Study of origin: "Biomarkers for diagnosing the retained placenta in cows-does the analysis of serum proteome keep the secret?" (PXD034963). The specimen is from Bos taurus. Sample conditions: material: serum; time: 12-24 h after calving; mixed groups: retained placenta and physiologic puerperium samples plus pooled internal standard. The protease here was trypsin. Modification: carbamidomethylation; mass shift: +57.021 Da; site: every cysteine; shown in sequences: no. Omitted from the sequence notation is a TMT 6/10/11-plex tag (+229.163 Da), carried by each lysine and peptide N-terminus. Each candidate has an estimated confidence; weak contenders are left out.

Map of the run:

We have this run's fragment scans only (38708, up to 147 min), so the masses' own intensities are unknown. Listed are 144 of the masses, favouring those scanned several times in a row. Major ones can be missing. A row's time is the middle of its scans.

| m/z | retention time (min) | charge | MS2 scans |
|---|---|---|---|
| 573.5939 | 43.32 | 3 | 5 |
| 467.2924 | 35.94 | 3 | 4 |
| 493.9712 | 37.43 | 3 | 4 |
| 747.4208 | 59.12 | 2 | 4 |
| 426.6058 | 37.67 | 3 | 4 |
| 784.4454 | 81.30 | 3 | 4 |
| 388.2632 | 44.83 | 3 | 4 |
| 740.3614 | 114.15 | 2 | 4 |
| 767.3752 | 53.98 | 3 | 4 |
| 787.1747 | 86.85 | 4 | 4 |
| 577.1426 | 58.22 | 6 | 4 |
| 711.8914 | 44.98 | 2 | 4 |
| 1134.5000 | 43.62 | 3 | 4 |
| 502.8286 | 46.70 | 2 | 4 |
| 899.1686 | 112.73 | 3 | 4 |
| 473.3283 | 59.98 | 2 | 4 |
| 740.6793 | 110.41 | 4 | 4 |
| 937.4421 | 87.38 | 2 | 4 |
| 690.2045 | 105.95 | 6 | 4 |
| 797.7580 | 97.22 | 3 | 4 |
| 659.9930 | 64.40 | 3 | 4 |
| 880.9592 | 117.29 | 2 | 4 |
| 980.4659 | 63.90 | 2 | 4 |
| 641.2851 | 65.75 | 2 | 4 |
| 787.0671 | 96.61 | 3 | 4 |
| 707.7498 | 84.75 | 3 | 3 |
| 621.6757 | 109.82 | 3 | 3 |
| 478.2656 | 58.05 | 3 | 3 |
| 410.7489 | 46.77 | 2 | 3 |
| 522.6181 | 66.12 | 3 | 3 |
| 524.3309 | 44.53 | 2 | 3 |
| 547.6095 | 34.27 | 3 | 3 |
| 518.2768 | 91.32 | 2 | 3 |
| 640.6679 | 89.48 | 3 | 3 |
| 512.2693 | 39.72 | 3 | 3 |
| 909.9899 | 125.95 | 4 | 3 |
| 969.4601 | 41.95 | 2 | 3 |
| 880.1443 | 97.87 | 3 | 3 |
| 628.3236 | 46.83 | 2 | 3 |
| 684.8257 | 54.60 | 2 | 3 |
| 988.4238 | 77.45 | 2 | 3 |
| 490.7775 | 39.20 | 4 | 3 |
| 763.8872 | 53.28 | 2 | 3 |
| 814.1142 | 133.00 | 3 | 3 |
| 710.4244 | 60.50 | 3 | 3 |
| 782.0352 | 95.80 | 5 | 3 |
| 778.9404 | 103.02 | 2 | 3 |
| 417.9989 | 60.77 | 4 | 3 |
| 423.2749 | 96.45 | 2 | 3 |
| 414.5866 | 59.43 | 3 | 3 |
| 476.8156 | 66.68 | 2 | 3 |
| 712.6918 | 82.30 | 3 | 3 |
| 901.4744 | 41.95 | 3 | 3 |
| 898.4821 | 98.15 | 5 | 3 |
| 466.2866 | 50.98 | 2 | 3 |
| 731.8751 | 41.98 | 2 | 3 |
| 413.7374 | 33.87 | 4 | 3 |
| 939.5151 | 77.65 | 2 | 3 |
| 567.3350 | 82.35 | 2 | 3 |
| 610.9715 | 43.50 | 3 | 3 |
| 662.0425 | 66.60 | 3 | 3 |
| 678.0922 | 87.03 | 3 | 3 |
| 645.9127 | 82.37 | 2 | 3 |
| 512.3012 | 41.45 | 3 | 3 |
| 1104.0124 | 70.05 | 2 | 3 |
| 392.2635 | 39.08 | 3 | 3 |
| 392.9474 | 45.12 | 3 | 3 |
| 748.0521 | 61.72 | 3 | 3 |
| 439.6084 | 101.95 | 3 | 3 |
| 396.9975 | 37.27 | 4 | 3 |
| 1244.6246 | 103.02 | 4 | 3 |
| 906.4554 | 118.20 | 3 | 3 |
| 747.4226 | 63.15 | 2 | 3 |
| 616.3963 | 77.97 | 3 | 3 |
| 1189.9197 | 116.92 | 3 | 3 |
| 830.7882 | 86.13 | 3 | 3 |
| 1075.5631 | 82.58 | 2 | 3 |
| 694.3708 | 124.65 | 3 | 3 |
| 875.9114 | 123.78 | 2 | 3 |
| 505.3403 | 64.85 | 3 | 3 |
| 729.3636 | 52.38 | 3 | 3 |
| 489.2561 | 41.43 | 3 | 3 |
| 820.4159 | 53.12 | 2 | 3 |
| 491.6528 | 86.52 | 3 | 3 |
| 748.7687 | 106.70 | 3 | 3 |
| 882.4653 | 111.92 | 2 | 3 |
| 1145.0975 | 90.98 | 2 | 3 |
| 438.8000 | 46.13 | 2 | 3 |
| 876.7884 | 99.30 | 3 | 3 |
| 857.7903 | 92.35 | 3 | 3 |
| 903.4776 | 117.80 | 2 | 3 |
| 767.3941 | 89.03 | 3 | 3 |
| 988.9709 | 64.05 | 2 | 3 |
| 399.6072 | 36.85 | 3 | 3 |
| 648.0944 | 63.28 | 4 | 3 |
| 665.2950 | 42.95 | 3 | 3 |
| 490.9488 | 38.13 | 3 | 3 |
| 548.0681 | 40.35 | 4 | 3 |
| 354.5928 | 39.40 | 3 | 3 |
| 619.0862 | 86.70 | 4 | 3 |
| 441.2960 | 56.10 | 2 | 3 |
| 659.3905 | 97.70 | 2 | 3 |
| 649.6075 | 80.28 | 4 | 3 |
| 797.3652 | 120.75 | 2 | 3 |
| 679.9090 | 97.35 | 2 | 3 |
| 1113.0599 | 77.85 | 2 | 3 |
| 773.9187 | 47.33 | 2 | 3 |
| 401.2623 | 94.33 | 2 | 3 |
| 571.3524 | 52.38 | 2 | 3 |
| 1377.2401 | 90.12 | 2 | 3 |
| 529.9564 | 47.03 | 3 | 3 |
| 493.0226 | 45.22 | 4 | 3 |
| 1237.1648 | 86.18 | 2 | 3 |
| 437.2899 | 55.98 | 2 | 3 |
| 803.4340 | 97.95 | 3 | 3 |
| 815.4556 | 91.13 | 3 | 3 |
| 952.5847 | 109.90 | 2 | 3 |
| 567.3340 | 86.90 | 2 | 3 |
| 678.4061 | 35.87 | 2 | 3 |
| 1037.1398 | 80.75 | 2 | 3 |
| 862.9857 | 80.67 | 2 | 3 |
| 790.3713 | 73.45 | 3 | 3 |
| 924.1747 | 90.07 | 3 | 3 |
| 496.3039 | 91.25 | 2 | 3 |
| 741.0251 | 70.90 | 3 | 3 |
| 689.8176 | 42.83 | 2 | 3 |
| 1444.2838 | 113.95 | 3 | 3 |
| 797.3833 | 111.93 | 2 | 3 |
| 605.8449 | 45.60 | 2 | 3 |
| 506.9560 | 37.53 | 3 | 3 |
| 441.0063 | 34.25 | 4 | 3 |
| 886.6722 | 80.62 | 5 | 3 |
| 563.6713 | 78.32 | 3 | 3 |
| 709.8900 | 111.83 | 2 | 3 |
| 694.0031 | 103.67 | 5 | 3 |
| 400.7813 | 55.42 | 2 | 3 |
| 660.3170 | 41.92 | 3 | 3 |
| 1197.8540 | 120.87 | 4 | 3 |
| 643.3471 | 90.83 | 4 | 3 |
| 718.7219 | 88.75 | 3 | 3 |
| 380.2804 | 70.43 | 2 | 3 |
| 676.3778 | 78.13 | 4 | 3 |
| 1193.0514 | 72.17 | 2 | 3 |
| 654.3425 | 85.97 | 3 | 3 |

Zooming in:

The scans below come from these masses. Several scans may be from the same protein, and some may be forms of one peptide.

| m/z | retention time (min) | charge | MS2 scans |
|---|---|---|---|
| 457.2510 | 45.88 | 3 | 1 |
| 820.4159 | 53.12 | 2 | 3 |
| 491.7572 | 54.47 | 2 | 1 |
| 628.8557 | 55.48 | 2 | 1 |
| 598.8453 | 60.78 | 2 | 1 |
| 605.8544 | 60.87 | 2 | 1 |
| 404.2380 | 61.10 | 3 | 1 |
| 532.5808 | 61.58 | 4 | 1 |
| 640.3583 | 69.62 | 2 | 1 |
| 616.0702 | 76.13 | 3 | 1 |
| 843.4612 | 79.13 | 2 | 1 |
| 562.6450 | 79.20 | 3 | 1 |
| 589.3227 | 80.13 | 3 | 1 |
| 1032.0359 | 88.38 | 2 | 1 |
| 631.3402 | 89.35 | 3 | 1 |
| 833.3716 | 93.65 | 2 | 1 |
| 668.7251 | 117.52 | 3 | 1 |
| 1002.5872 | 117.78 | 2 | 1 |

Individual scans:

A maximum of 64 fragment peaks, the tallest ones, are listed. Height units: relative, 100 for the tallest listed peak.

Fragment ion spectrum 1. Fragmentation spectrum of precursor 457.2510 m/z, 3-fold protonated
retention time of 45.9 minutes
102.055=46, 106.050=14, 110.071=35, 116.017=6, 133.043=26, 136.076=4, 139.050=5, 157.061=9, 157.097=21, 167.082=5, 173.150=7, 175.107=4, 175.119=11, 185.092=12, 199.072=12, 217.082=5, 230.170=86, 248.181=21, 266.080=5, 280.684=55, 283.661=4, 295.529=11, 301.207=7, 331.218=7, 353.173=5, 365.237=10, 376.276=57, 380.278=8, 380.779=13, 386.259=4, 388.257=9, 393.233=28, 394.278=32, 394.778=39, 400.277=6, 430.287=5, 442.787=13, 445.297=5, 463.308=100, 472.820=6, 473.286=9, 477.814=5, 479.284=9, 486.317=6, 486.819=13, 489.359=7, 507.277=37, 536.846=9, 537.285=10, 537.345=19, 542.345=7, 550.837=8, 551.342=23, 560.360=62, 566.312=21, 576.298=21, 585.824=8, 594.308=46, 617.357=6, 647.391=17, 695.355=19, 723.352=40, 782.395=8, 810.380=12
Interpretation: YNSESPSK (prob. 99%)
From: Fetuin-B (FETUB, Q58D62)
Peaks accounted for:
ion	m/z
immonium E	102.055
immonium Y	136.076
internal-SP-CO	157.097
internal-SP-H2O	167.082
internal-SP	185.092
internal-SE-H2O	199.072
internal-SE	217.082
tag ion	230.170
y3++	280.684
a1	365.237
y1	376.276
b1	393.233
y2-H2O	445.297
y2	463.308
a2	479.284
b2	507.277
y3-H2O	542.345
y3	560.360
a3	566.312
b3-H2O	576.298
b3	594.308
y4	647.391
a4	695.355
b4	723.352
b5	810.380

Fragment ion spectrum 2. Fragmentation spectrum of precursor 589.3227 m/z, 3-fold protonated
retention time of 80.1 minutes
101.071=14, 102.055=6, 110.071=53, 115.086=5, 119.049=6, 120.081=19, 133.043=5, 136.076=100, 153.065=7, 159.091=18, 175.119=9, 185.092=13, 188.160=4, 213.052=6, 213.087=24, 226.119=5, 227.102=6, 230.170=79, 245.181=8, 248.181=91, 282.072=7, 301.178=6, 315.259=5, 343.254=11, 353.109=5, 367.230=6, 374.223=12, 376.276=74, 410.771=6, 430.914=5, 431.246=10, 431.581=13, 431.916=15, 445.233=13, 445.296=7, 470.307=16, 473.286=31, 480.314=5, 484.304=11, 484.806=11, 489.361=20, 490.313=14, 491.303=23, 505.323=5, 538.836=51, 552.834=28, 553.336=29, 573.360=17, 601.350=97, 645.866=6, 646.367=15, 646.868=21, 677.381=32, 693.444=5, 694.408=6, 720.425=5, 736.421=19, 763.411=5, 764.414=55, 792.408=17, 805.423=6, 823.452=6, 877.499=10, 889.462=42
Interpretation: GSVQYLPDWDK (prob. 99%)
From: Fetuin-B (FETUB, Q58D62)
Peaks accounted for:
ion	m/z
immonium Q	101.071
immonium Y	136.076
immonium W	159.091
internal-PD-CO	185.092
internal-PD	213.087
tag ion	230.170
b2	374.223
y1	376.276
y5++	445.233
a3	445.296
y2	491.303
a4	573.360
b4	601.350
y3	677.381
a5	736.421
b5	764.414
y4	792.408
b6	877.499
y5	889.462

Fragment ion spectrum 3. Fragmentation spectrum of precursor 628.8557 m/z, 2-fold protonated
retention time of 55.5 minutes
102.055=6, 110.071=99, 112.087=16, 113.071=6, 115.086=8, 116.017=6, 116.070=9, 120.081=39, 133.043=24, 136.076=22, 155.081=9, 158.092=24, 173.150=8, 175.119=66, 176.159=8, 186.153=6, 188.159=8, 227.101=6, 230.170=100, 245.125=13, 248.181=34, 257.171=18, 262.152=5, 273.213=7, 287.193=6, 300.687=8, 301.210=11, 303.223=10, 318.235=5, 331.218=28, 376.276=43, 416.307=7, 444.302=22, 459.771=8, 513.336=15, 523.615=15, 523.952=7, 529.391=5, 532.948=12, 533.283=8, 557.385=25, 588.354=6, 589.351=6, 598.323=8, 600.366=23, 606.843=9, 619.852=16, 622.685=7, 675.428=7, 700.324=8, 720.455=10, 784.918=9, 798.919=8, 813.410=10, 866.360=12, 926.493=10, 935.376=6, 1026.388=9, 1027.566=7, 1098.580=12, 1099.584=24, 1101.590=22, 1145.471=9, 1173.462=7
Interpretation: TLIYSSTSR (prob. 75%)
Peaks accounted for:
ion	m/z
immonium R-NH3	112.087
immonium Y	136.076
y1-NH3	158.092
y1	175.119
tag ion	230.170
y2-NH3	245.125
y2	262.152
a1	303.223
b1	331.218
a2	416.307
b2	444.302
a3	529.391
b3	557.385
parent-H2O++	619.852
y6	700.324
b4	720.455
y7	813.410
y8	926.493

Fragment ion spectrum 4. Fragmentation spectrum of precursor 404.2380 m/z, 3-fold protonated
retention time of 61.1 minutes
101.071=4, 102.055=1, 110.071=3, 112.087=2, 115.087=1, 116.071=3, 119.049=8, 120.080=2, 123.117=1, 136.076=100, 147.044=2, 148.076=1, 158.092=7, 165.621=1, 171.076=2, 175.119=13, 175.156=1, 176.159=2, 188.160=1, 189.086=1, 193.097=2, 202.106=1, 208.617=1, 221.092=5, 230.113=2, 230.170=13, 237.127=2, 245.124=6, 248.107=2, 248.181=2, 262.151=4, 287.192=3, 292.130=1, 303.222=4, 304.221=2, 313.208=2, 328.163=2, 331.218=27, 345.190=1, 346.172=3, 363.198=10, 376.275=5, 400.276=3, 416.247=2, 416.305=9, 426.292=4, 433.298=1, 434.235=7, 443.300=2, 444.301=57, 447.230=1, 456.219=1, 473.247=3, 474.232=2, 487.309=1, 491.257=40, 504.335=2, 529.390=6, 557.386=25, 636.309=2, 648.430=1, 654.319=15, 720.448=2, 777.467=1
Interpretation: TLIYGATSR (prob. 99%)
From: Ig-like domain-containing protein (A0A3Q1LWV8)
Peaks accounted for:
ion	m/z
immonium R-NH3	112.087
immonium Y	136.076
y1-NH3	158.092
internal-TS-H2O	171.076
y1	175.119
internal-TS	189.086
internal-YG-CO	193.097
y4-H2O++	208.617
internal-YG	221.092
internal-GAT	230.113
tag ion	230.170
y5-H2O++	237.127
y2-NH3	245.124
y2	262.151
internal-YGA	292.130
a1	303.222
b1	331.218
y3-H2O	345.190
y3-NH3	346.172
y3	363.198
a2	416.305
b2-H2O	426.292
y4	434.235
b2	444.301
y5-H2O	473.247
y5-NH3	474.232
y5	491.257
a3	529.390
b3	557.386
y6-H2O	636.309
y6	654.319
b4	720.448
b5	777.467

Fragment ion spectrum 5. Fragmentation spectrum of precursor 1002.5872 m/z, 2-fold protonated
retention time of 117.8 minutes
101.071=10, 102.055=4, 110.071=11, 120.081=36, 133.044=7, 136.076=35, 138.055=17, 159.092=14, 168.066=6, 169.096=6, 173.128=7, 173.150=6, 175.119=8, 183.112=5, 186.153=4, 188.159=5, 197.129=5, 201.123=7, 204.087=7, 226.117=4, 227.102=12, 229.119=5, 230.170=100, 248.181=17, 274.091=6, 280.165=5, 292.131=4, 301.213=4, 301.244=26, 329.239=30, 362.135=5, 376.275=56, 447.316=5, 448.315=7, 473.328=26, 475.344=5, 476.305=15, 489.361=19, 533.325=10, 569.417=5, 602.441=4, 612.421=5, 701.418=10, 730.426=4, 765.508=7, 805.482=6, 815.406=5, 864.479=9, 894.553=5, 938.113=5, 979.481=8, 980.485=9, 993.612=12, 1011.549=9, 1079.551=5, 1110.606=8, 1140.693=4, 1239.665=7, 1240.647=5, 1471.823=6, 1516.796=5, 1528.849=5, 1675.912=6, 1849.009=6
Interpretation: VFGPAYFVEYLIK (prob. 99%)
From: Fetuin-B (FETUB, Q58D62)
Peaks accounted for:
ion	m/z
immonium E	102.055
immonium F	120.081
immonium Y	136.076
internal-PA	169.096
internal-VE-CO	201.123
internal-GPA	226.117
internal-VE	229.119
tag ion	230.170
a1	301.244
b1	329.239
y1	376.275
a2	448.315
b2	476.305
y2	489.361
b3	533.325
y3	602.441
b5	701.418
y4	765.508
b6	864.479
y5	894.553
y6	993.612
b7	1011.549
b8	1110.606
y7	1140.693
b9	1239.665
y10	1471.823
y11	1528.849
y12	1675.912

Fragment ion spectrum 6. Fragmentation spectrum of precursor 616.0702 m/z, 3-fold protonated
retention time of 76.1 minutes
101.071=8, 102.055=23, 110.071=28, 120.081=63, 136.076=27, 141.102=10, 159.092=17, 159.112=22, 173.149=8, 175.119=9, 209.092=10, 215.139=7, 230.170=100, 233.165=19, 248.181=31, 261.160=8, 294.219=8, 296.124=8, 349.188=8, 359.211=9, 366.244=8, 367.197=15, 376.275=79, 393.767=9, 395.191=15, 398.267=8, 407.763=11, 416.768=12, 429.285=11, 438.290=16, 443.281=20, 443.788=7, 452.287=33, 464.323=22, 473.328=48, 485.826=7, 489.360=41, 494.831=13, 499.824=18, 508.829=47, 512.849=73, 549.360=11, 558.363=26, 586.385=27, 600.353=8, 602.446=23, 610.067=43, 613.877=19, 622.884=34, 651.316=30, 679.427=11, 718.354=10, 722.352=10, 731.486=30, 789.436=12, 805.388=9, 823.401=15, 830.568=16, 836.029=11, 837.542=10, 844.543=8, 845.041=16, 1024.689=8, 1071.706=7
Interpretation: LRKCVELLK (prob. 99%)
From: MGC143209 protein (OTULINL, A6QLS5)
Peaks accounted for:
ion	m/z
immonium E	102.055
tag ion	230.170
y4++	366.244
y1	376.275
y2	489.360
b4-H2O++	499.824
b4++	508.829
b5-H2O++	549.360
b5++	558.363
y3	602.446
parent-H2O+++	610.067
b6-H2O++	613.877
b6++	622.884
b7++	679.427
y4	731.486
y5	830.568

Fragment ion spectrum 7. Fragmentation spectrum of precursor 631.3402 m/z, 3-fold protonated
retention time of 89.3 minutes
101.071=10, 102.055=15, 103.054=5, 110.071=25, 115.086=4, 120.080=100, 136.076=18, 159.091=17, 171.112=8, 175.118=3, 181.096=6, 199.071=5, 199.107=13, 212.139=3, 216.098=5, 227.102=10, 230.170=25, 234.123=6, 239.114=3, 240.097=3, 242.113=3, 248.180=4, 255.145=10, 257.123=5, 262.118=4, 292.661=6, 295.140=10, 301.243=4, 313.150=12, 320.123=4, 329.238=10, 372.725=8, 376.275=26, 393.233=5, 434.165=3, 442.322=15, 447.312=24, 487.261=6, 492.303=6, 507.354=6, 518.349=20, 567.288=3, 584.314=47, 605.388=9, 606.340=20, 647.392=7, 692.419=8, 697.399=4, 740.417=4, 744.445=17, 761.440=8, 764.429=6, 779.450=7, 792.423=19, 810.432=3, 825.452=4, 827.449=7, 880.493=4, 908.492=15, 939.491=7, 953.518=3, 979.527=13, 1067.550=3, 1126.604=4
Interpretation: YVNWFQQIPGSAPR (prob. 99%)
From: Ig-like domain-containing protein (A0A3Q1LWV8)
Peaks accounted for:
ion	m/z
immonium Q	101.071
immonium F	120.080
immonium Y	136.076
immonium W	159.091
y1	175.118
internal-GSA	216.098
tag ion	230.170
internal-PGS	242.113
y2-NH3	255.145
internal-QQ	257.123
y6++	292.661
internal-PGSA	313.150
b1	393.233
y5	487.261
b2	492.303
y6-NH3	567.288
y6	584.314
b3	606.340
y7	697.399
a4	764.429
b4	792.423
y8	825.452
b5	939.491
y9	953.518
b6	1067.550

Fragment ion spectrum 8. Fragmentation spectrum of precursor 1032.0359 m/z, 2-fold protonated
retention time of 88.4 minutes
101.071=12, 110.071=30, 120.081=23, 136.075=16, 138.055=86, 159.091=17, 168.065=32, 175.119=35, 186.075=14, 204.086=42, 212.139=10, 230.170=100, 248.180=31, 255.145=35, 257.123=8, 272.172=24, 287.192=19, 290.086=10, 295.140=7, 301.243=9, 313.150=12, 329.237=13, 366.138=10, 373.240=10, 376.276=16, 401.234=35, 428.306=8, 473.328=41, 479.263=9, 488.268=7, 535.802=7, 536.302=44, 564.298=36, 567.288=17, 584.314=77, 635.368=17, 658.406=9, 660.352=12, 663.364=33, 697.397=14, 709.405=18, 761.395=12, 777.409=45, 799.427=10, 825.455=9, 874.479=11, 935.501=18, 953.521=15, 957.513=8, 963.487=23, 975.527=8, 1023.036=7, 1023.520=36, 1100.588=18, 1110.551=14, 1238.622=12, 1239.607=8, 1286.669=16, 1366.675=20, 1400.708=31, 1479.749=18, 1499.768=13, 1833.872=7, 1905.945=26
Relative to scan 7, the neutral mass is about 171.06 Da heavier. The peaks in common include scan 7's y1, y6, y7, y8 and y9. Shifted by that mass: that scan's b1 to 564.298 (b3 here), b2 to 663.364 (b4 here), b3 to 777.409 (b5 here), b4 to 963.487 (b6 here), b5 to 1110.551 (b7 here).
Interpretation: GNYVNWFQQIPGSAPR (prob. 99%)
From: Ig-like domain-containing protein (A0A3Q1LWV8)
Peaks accounted for:
ion	m/z
immonium Q	101.071
immonium F	120.081
immonium Y	136.075
immonium W	159.091
y1	175.119
tag ion	230.170
y2-NH3	255.145
internal-QQ	257.123
y2	272.172
b1	287.192
internal-PGSA	313.150
a2	373.240
b2	401.234
a3	536.302
b3	564.298
y6-NH3	567.288
y6	584.314
a4	635.368
b4	663.364
y7	697.397
b5	777.409
y8	825.455
y9-H2O	935.501
y9	953.521
b6	963.487
parent-H2O++	1023.036
parent-NH3++	1023.520
y10	1100.588
b7	1110.551
b8	1238.622
y11	1286.669
b9	1366.675
y12	1400.708
b10	1479.749
y13	1499.768

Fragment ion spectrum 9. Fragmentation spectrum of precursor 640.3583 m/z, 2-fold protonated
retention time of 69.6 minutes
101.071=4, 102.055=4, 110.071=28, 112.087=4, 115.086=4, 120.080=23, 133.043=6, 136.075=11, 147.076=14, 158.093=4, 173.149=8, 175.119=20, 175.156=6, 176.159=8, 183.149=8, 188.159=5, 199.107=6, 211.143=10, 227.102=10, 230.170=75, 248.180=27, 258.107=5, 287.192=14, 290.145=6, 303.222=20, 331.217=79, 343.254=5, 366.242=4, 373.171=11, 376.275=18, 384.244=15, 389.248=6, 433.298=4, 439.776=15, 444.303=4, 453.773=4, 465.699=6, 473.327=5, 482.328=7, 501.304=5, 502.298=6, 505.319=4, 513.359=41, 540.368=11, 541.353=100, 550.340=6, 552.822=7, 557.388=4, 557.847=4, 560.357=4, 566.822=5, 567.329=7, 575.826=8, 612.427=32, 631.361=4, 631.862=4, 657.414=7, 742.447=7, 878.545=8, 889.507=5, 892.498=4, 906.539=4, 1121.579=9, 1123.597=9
Interpretation: IRPYFPEQ isolated at M+1 (prob. 25%)
From: Fibrinogen beta chain (FGB, P02676), if the peptide is right
Peaks accounted for:
ion	m/z
immonium Q	101.071
immonium E	102.055
immonium R-NH3	112.087
immonium F	120.080
immonium Y	136.075
y1	147.076
tag ion	230.170
y2-H2O	258.107
b1	343.254
y3	373.171
b5++	453.773
b2-NH3	482.328
b6++	502.298
b7++	566.822
b7++ isotope	567.329
b4-NH3	742.447
a5	878.545
b5-NH3	889.507
b5	906.539

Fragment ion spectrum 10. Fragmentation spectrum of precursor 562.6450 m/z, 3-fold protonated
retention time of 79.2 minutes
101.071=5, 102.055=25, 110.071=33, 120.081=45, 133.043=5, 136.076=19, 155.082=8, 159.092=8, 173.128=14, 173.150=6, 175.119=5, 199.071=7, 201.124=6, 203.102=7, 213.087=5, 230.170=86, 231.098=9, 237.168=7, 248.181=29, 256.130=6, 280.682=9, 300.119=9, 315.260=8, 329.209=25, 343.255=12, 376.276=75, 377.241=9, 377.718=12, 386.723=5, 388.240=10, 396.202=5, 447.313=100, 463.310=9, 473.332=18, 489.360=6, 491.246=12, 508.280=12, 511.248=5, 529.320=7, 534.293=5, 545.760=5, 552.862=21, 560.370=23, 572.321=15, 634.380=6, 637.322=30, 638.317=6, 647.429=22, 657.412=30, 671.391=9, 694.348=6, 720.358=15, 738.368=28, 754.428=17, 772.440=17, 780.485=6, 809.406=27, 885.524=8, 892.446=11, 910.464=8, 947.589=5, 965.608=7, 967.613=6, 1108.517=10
Interpretation: FMETATESLAK (prob. 99%)
From: Fetuin-B (FETUB, Q58D62)
Peaks accounted for:
ion	m/z
immonium E	102.055
immonium F	120.081
tag ion	230.170
y1	376.276
b1	377.241
y2	447.313
b2	508.280
b3	637.322
y4	647.429
b4-H2O	720.358
b4	738.368
b5	809.406
b6-H2O	892.446
b8-H2O	1108.517

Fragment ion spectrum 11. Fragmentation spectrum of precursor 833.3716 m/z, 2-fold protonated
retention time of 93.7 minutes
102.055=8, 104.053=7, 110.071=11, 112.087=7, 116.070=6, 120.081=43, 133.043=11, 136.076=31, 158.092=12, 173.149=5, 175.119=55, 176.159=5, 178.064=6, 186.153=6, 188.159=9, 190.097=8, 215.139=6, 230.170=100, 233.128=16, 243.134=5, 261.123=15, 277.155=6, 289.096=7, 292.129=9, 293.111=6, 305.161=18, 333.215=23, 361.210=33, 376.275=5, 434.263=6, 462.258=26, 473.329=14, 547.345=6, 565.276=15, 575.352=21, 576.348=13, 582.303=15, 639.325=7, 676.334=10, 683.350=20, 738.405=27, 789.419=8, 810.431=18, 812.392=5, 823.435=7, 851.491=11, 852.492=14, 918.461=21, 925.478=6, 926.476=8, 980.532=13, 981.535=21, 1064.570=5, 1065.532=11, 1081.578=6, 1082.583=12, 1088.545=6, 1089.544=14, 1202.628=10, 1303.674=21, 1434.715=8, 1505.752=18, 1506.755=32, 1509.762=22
Interpretation: TEDTIEFMCQY (prob. 60%)
From: LOC790886 protein (LOC790886, A6QPD4), if the peptide is right
Peaks accounted for:
ion	m/z
immonium E	102.055
immonium M	104.053
immonium F	120.081
immonium C(cam)	133.043
immonium Y	136.076
tag ion	230.170
y2-H2O	292.129
y2-NH3	293.111
b4	676.334
b5	789.419
b6	918.461
b7	1065.532

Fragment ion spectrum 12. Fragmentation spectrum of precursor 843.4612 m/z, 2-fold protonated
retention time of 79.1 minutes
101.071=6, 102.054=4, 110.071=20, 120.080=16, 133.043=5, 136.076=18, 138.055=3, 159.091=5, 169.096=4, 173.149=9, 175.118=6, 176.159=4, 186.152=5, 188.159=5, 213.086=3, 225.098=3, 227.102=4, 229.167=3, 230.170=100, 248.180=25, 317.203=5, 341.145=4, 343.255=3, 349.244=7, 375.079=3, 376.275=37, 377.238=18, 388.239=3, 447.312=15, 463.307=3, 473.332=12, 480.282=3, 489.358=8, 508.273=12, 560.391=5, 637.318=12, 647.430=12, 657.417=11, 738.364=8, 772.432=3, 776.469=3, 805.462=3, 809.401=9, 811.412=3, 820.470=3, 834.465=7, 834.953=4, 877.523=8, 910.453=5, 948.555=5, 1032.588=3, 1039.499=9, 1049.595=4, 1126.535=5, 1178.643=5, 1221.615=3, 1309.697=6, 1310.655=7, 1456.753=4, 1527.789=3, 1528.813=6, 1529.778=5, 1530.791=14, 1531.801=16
The same neutral mass as scan 10, in a different charge state and at about the same time. Recurring here: that scan's b1, b2, b3, b4, b5, y1, y2 and y4.
Interpretation: FMETATESLAK (prob. 99%)
From: Fetuin-B (FETUB, Q58D62)
Peaks accounted for:
ion	m/z
immonium E	102.054
immonium F	120.080
tag ion	230.170
a1	349.244
y1	376.275
b1	377.238
y2	447.312
a2	480.282
b2	508.273
y3	560.391
b3	637.318
y4	647.430
b4	738.364
y5	776.469
b5	809.401
parent-H2O++	834.465
parent-NH3++	834.953
y6	877.523
b6	910.453
y7	948.555
y8-NH3	1032.588
b7	1039.499
y8	1049.595
b8	1126.535
y9	1178.643
b9-H2O	1221.615
y10	1309.697
b10	1310.655

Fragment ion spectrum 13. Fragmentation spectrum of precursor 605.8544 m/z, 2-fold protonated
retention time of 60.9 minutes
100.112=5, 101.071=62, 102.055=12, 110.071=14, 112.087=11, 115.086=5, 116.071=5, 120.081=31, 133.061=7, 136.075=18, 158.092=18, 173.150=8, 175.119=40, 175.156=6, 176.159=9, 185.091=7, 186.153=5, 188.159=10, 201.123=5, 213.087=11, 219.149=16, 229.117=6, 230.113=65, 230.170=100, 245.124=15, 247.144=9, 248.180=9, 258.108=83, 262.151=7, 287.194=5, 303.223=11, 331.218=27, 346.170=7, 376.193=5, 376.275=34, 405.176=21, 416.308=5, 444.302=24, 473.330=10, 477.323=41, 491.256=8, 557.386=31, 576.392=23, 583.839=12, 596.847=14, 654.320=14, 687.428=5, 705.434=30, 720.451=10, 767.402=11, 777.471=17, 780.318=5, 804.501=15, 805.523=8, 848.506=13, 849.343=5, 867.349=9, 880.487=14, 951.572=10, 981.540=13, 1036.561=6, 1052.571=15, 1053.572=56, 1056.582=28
The same neutral mass as scan 4, in a different charge state and at about the same time. Recurring here: that scan's b2, b3, b4, b5, y1, y2, y5 and y6.
Interpretation: TLIYGATSR (prob. 99%)
From: Ig-like domain-containing protein (A0A3Q1LWV8)
Peaks accounted for:
ion	m/z
immonium R-NH3	112.087
immonium Y	136.075
y1-NH3	158.092
y1	175.119
internal-GAT	230.113
tag ion	230.170
y2-NH3	245.124
y2	262.151
a1	303.223
b1	331.218
y3-NH3	346.170
a2	416.308
b2	444.302
y5	491.256
b3	557.386
parent-H2O++	596.847
y6	654.320
b4	720.451
y7	767.402
b5	777.471
b6	848.506
y8	880.487

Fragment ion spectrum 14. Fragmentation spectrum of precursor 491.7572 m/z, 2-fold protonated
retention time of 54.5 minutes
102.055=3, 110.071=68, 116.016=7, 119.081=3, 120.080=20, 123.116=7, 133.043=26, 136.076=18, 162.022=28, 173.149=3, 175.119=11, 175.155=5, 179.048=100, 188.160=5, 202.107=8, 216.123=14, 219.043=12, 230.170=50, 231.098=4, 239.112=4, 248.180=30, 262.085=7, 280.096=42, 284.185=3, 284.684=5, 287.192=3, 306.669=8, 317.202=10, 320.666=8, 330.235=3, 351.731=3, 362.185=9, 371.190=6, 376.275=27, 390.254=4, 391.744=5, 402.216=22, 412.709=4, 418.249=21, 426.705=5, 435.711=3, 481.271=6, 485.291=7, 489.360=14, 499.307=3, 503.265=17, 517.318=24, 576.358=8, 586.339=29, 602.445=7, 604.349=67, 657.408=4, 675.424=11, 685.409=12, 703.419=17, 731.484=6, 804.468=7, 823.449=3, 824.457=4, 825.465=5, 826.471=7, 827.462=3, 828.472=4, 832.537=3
Interpretation: unidentified

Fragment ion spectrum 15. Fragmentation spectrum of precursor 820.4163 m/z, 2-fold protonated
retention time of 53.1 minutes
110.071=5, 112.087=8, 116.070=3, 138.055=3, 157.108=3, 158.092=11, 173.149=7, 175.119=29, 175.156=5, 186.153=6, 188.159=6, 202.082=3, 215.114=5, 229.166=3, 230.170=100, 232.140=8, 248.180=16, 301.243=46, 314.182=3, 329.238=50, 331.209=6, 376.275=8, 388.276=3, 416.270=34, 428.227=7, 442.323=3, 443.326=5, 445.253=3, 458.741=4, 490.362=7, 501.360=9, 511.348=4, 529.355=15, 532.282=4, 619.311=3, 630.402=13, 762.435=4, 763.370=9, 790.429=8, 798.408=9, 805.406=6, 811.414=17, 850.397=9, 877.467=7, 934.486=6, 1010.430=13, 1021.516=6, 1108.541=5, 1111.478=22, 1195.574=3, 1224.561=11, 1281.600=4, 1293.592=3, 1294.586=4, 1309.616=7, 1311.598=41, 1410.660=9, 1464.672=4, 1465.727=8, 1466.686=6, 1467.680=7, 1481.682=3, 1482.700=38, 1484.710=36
Interpretation: VSITCSGSSSNVGR (prob. 99%)
From: Ig-like domain-containing protein (A0A3Q1LWV8)
Peaks accounted for:
ion	m/z
immonium R-NH3	112.087
y1-H2O	157.108
y1-NH3	158.092
y1	175.119
internal-SN	202.082
y2-NH3	215.114
tag ion	230.170
y2	232.140
a1	301.243
y3-NH3	314.182
b1	329.238
y3	331.209
a2	388.276
b2	416.270
y4-NH3	428.227
y4	445.253
a3	501.360
b3-H2O	511.348
b3	529.355
y5	532.282
y6	619.311
b4	630.402
a5	762.435
y8	763.370
b5	790.429
parent-H2O++	811.414
y9	850.397
b6	877.467
b7	934.486
y10	1010.430
b8	1021.516
b9	1108.541
y11	1111.478
b10	1195.574
y12	1224.561
y13-H2O	1293.592
y13-NH3	1294.586
b11	1309.616
y13	1311.598
b13	1465.727

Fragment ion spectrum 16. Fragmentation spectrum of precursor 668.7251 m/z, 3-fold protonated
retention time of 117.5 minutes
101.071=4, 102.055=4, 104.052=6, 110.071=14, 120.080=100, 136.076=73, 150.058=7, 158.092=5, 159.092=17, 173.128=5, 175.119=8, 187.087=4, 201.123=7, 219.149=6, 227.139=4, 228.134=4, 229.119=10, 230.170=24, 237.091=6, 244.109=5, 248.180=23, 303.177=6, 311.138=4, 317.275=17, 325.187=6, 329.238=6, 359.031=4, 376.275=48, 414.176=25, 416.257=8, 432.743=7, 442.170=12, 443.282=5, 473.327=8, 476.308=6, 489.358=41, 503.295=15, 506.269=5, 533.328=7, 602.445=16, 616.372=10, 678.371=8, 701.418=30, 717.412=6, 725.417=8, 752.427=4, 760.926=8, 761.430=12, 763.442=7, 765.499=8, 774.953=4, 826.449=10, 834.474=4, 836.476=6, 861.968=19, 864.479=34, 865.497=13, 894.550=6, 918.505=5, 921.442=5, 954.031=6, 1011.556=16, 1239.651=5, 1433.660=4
The same neutral mass as scan 5, in a different charge state and at about the same time. The peaks in common include that scan's b6, b7, b9, y1, y2, y3, y4 and y5.
Interpretation: VFGPAYFVEYLIK (prob. 99%)
From: Fetuin-B (FETUB, Q58D62)
Peaks accounted for:
ion	m/z
immonium E	102.055
immonium F	120.080
immonium Y	136.076
internal-VE-CO	201.123
internal-VE	229.119
tag ion	230.170
internal-YF	311.138
b1	329.238
y1	376.275
b2	476.308
y2	489.358
b3	533.328
y3	602.445
b5	701.418
y4	765.499
b6	864.479
y5	894.550
b7	1011.556
b9	1239.651

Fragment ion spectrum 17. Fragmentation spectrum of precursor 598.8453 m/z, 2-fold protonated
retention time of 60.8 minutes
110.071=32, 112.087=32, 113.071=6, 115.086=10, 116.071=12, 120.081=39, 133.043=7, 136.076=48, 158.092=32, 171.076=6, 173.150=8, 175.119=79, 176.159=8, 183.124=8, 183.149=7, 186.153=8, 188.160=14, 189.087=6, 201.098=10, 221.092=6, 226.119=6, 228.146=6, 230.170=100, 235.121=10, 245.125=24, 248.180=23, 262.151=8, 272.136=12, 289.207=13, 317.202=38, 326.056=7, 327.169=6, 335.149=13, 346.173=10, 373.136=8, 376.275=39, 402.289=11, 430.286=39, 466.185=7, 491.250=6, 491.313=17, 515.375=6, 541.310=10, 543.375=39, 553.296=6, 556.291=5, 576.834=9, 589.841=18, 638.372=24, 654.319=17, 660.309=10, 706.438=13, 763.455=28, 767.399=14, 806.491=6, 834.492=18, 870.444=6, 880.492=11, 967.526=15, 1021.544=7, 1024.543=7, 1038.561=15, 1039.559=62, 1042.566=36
Interpretation: SLIYGATSR (prob. 99%)
From: Ig lamda chain variable region (A0A6B9SBR2)
Peaks accounted for:
ion	m/z
immonium R-NH3	112.087
immonium Y	136.076
y1-NH3	158.092
internal-TS-H2O	171.076
y1	175.119
internal-TS	189.087
internal-YG	221.092
tag ion	230.170
y2-NH3	245.125
y2	262.151
a1	289.207
b1	317.202
y3-NH3	346.173
a2	402.289
b2	430.286
a3	515.375
b3	543.375
parent-H2O++	589.841
y6	654.319
b4	706.438
b5	763.455
y7	767.399
a6	806.491
b6	834.492
y8	880.492

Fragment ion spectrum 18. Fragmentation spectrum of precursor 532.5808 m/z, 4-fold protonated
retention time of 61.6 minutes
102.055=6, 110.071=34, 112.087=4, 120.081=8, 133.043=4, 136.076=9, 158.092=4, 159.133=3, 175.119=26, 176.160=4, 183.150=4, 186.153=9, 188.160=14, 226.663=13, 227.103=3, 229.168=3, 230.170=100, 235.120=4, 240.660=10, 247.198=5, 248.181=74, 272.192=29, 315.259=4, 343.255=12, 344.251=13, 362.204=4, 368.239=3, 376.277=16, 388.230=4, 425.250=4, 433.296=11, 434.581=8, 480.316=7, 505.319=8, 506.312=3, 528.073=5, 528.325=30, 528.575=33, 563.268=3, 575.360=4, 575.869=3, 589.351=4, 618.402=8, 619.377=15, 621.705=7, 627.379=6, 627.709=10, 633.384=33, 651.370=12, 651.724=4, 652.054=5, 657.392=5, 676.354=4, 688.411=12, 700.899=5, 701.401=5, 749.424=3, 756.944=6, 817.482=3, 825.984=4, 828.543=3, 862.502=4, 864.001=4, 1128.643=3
Interpretation: unassigned

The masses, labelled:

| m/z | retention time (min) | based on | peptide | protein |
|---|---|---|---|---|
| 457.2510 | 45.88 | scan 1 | YNSESPSK | FETUB |
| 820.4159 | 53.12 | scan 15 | VSITCSGSSSNVGR | Ig-like domain-containing protein (A0A3Q1LWV8) |
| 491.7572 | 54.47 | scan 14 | unassigned | - |
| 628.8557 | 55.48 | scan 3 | TLIYSSTSR (uncertain) | - |
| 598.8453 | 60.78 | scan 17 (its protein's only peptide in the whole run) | SLIYGATSR | Ig lamda chain variable region (A0A6B9SBR2) (rests on one peptide) |
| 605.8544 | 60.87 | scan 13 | TLIYGATSR | Ig-like domain-containing protein (A0A3Q1LWV8) |
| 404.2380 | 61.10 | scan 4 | TLIYGATSR | Ig-like domain-containing protein (A0A3Q1LWV8) |
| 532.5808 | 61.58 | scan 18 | unassigned | - |
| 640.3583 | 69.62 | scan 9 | IRPYFPEQ isolated at M+1 (only a guess) | FGB, if the peptide is right |
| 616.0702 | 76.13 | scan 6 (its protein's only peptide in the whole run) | LRKCVELLK | OTULINL (rests on one peptide) |
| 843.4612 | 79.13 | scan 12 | FMETATESLAK | FETUB |
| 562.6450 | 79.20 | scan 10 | FMETATESLAK | FETUB |
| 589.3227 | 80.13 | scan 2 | GSVQYLPDWDK | FETUB |
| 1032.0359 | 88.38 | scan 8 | GNYVNWFQQIPGSAPR | Ig-like domain-containing protein (A0A3Q1LWV8) |
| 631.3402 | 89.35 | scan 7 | YVNWFQQIPGSAPR | Ig-like domain-containing protein (A0A3Q1LWV8) |
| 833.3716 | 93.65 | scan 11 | TEDTIEFMCQY (uncertain) | LOC790886 protein (A6QPD4), if the peptide is right |
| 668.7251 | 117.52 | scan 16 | VFGPAYFVEYLIK | FETUB |
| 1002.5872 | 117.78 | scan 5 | VFGPAYFVEYLIK | FETUB |

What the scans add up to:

- Scans 1, 2, 5, 10, 12 and 16: 4 peptides of Fetuin-B (FETUB, Q58D62). These scans cover residues 168-186, 201-213 and 305-315 of its 387 residues.
- Scans 4, 7, 8, 13 and 15: 4 peptides of Ig-like domain-containing protein (A0A3Q1LWV8). These scans cover residues 18-56 of its 103 residues.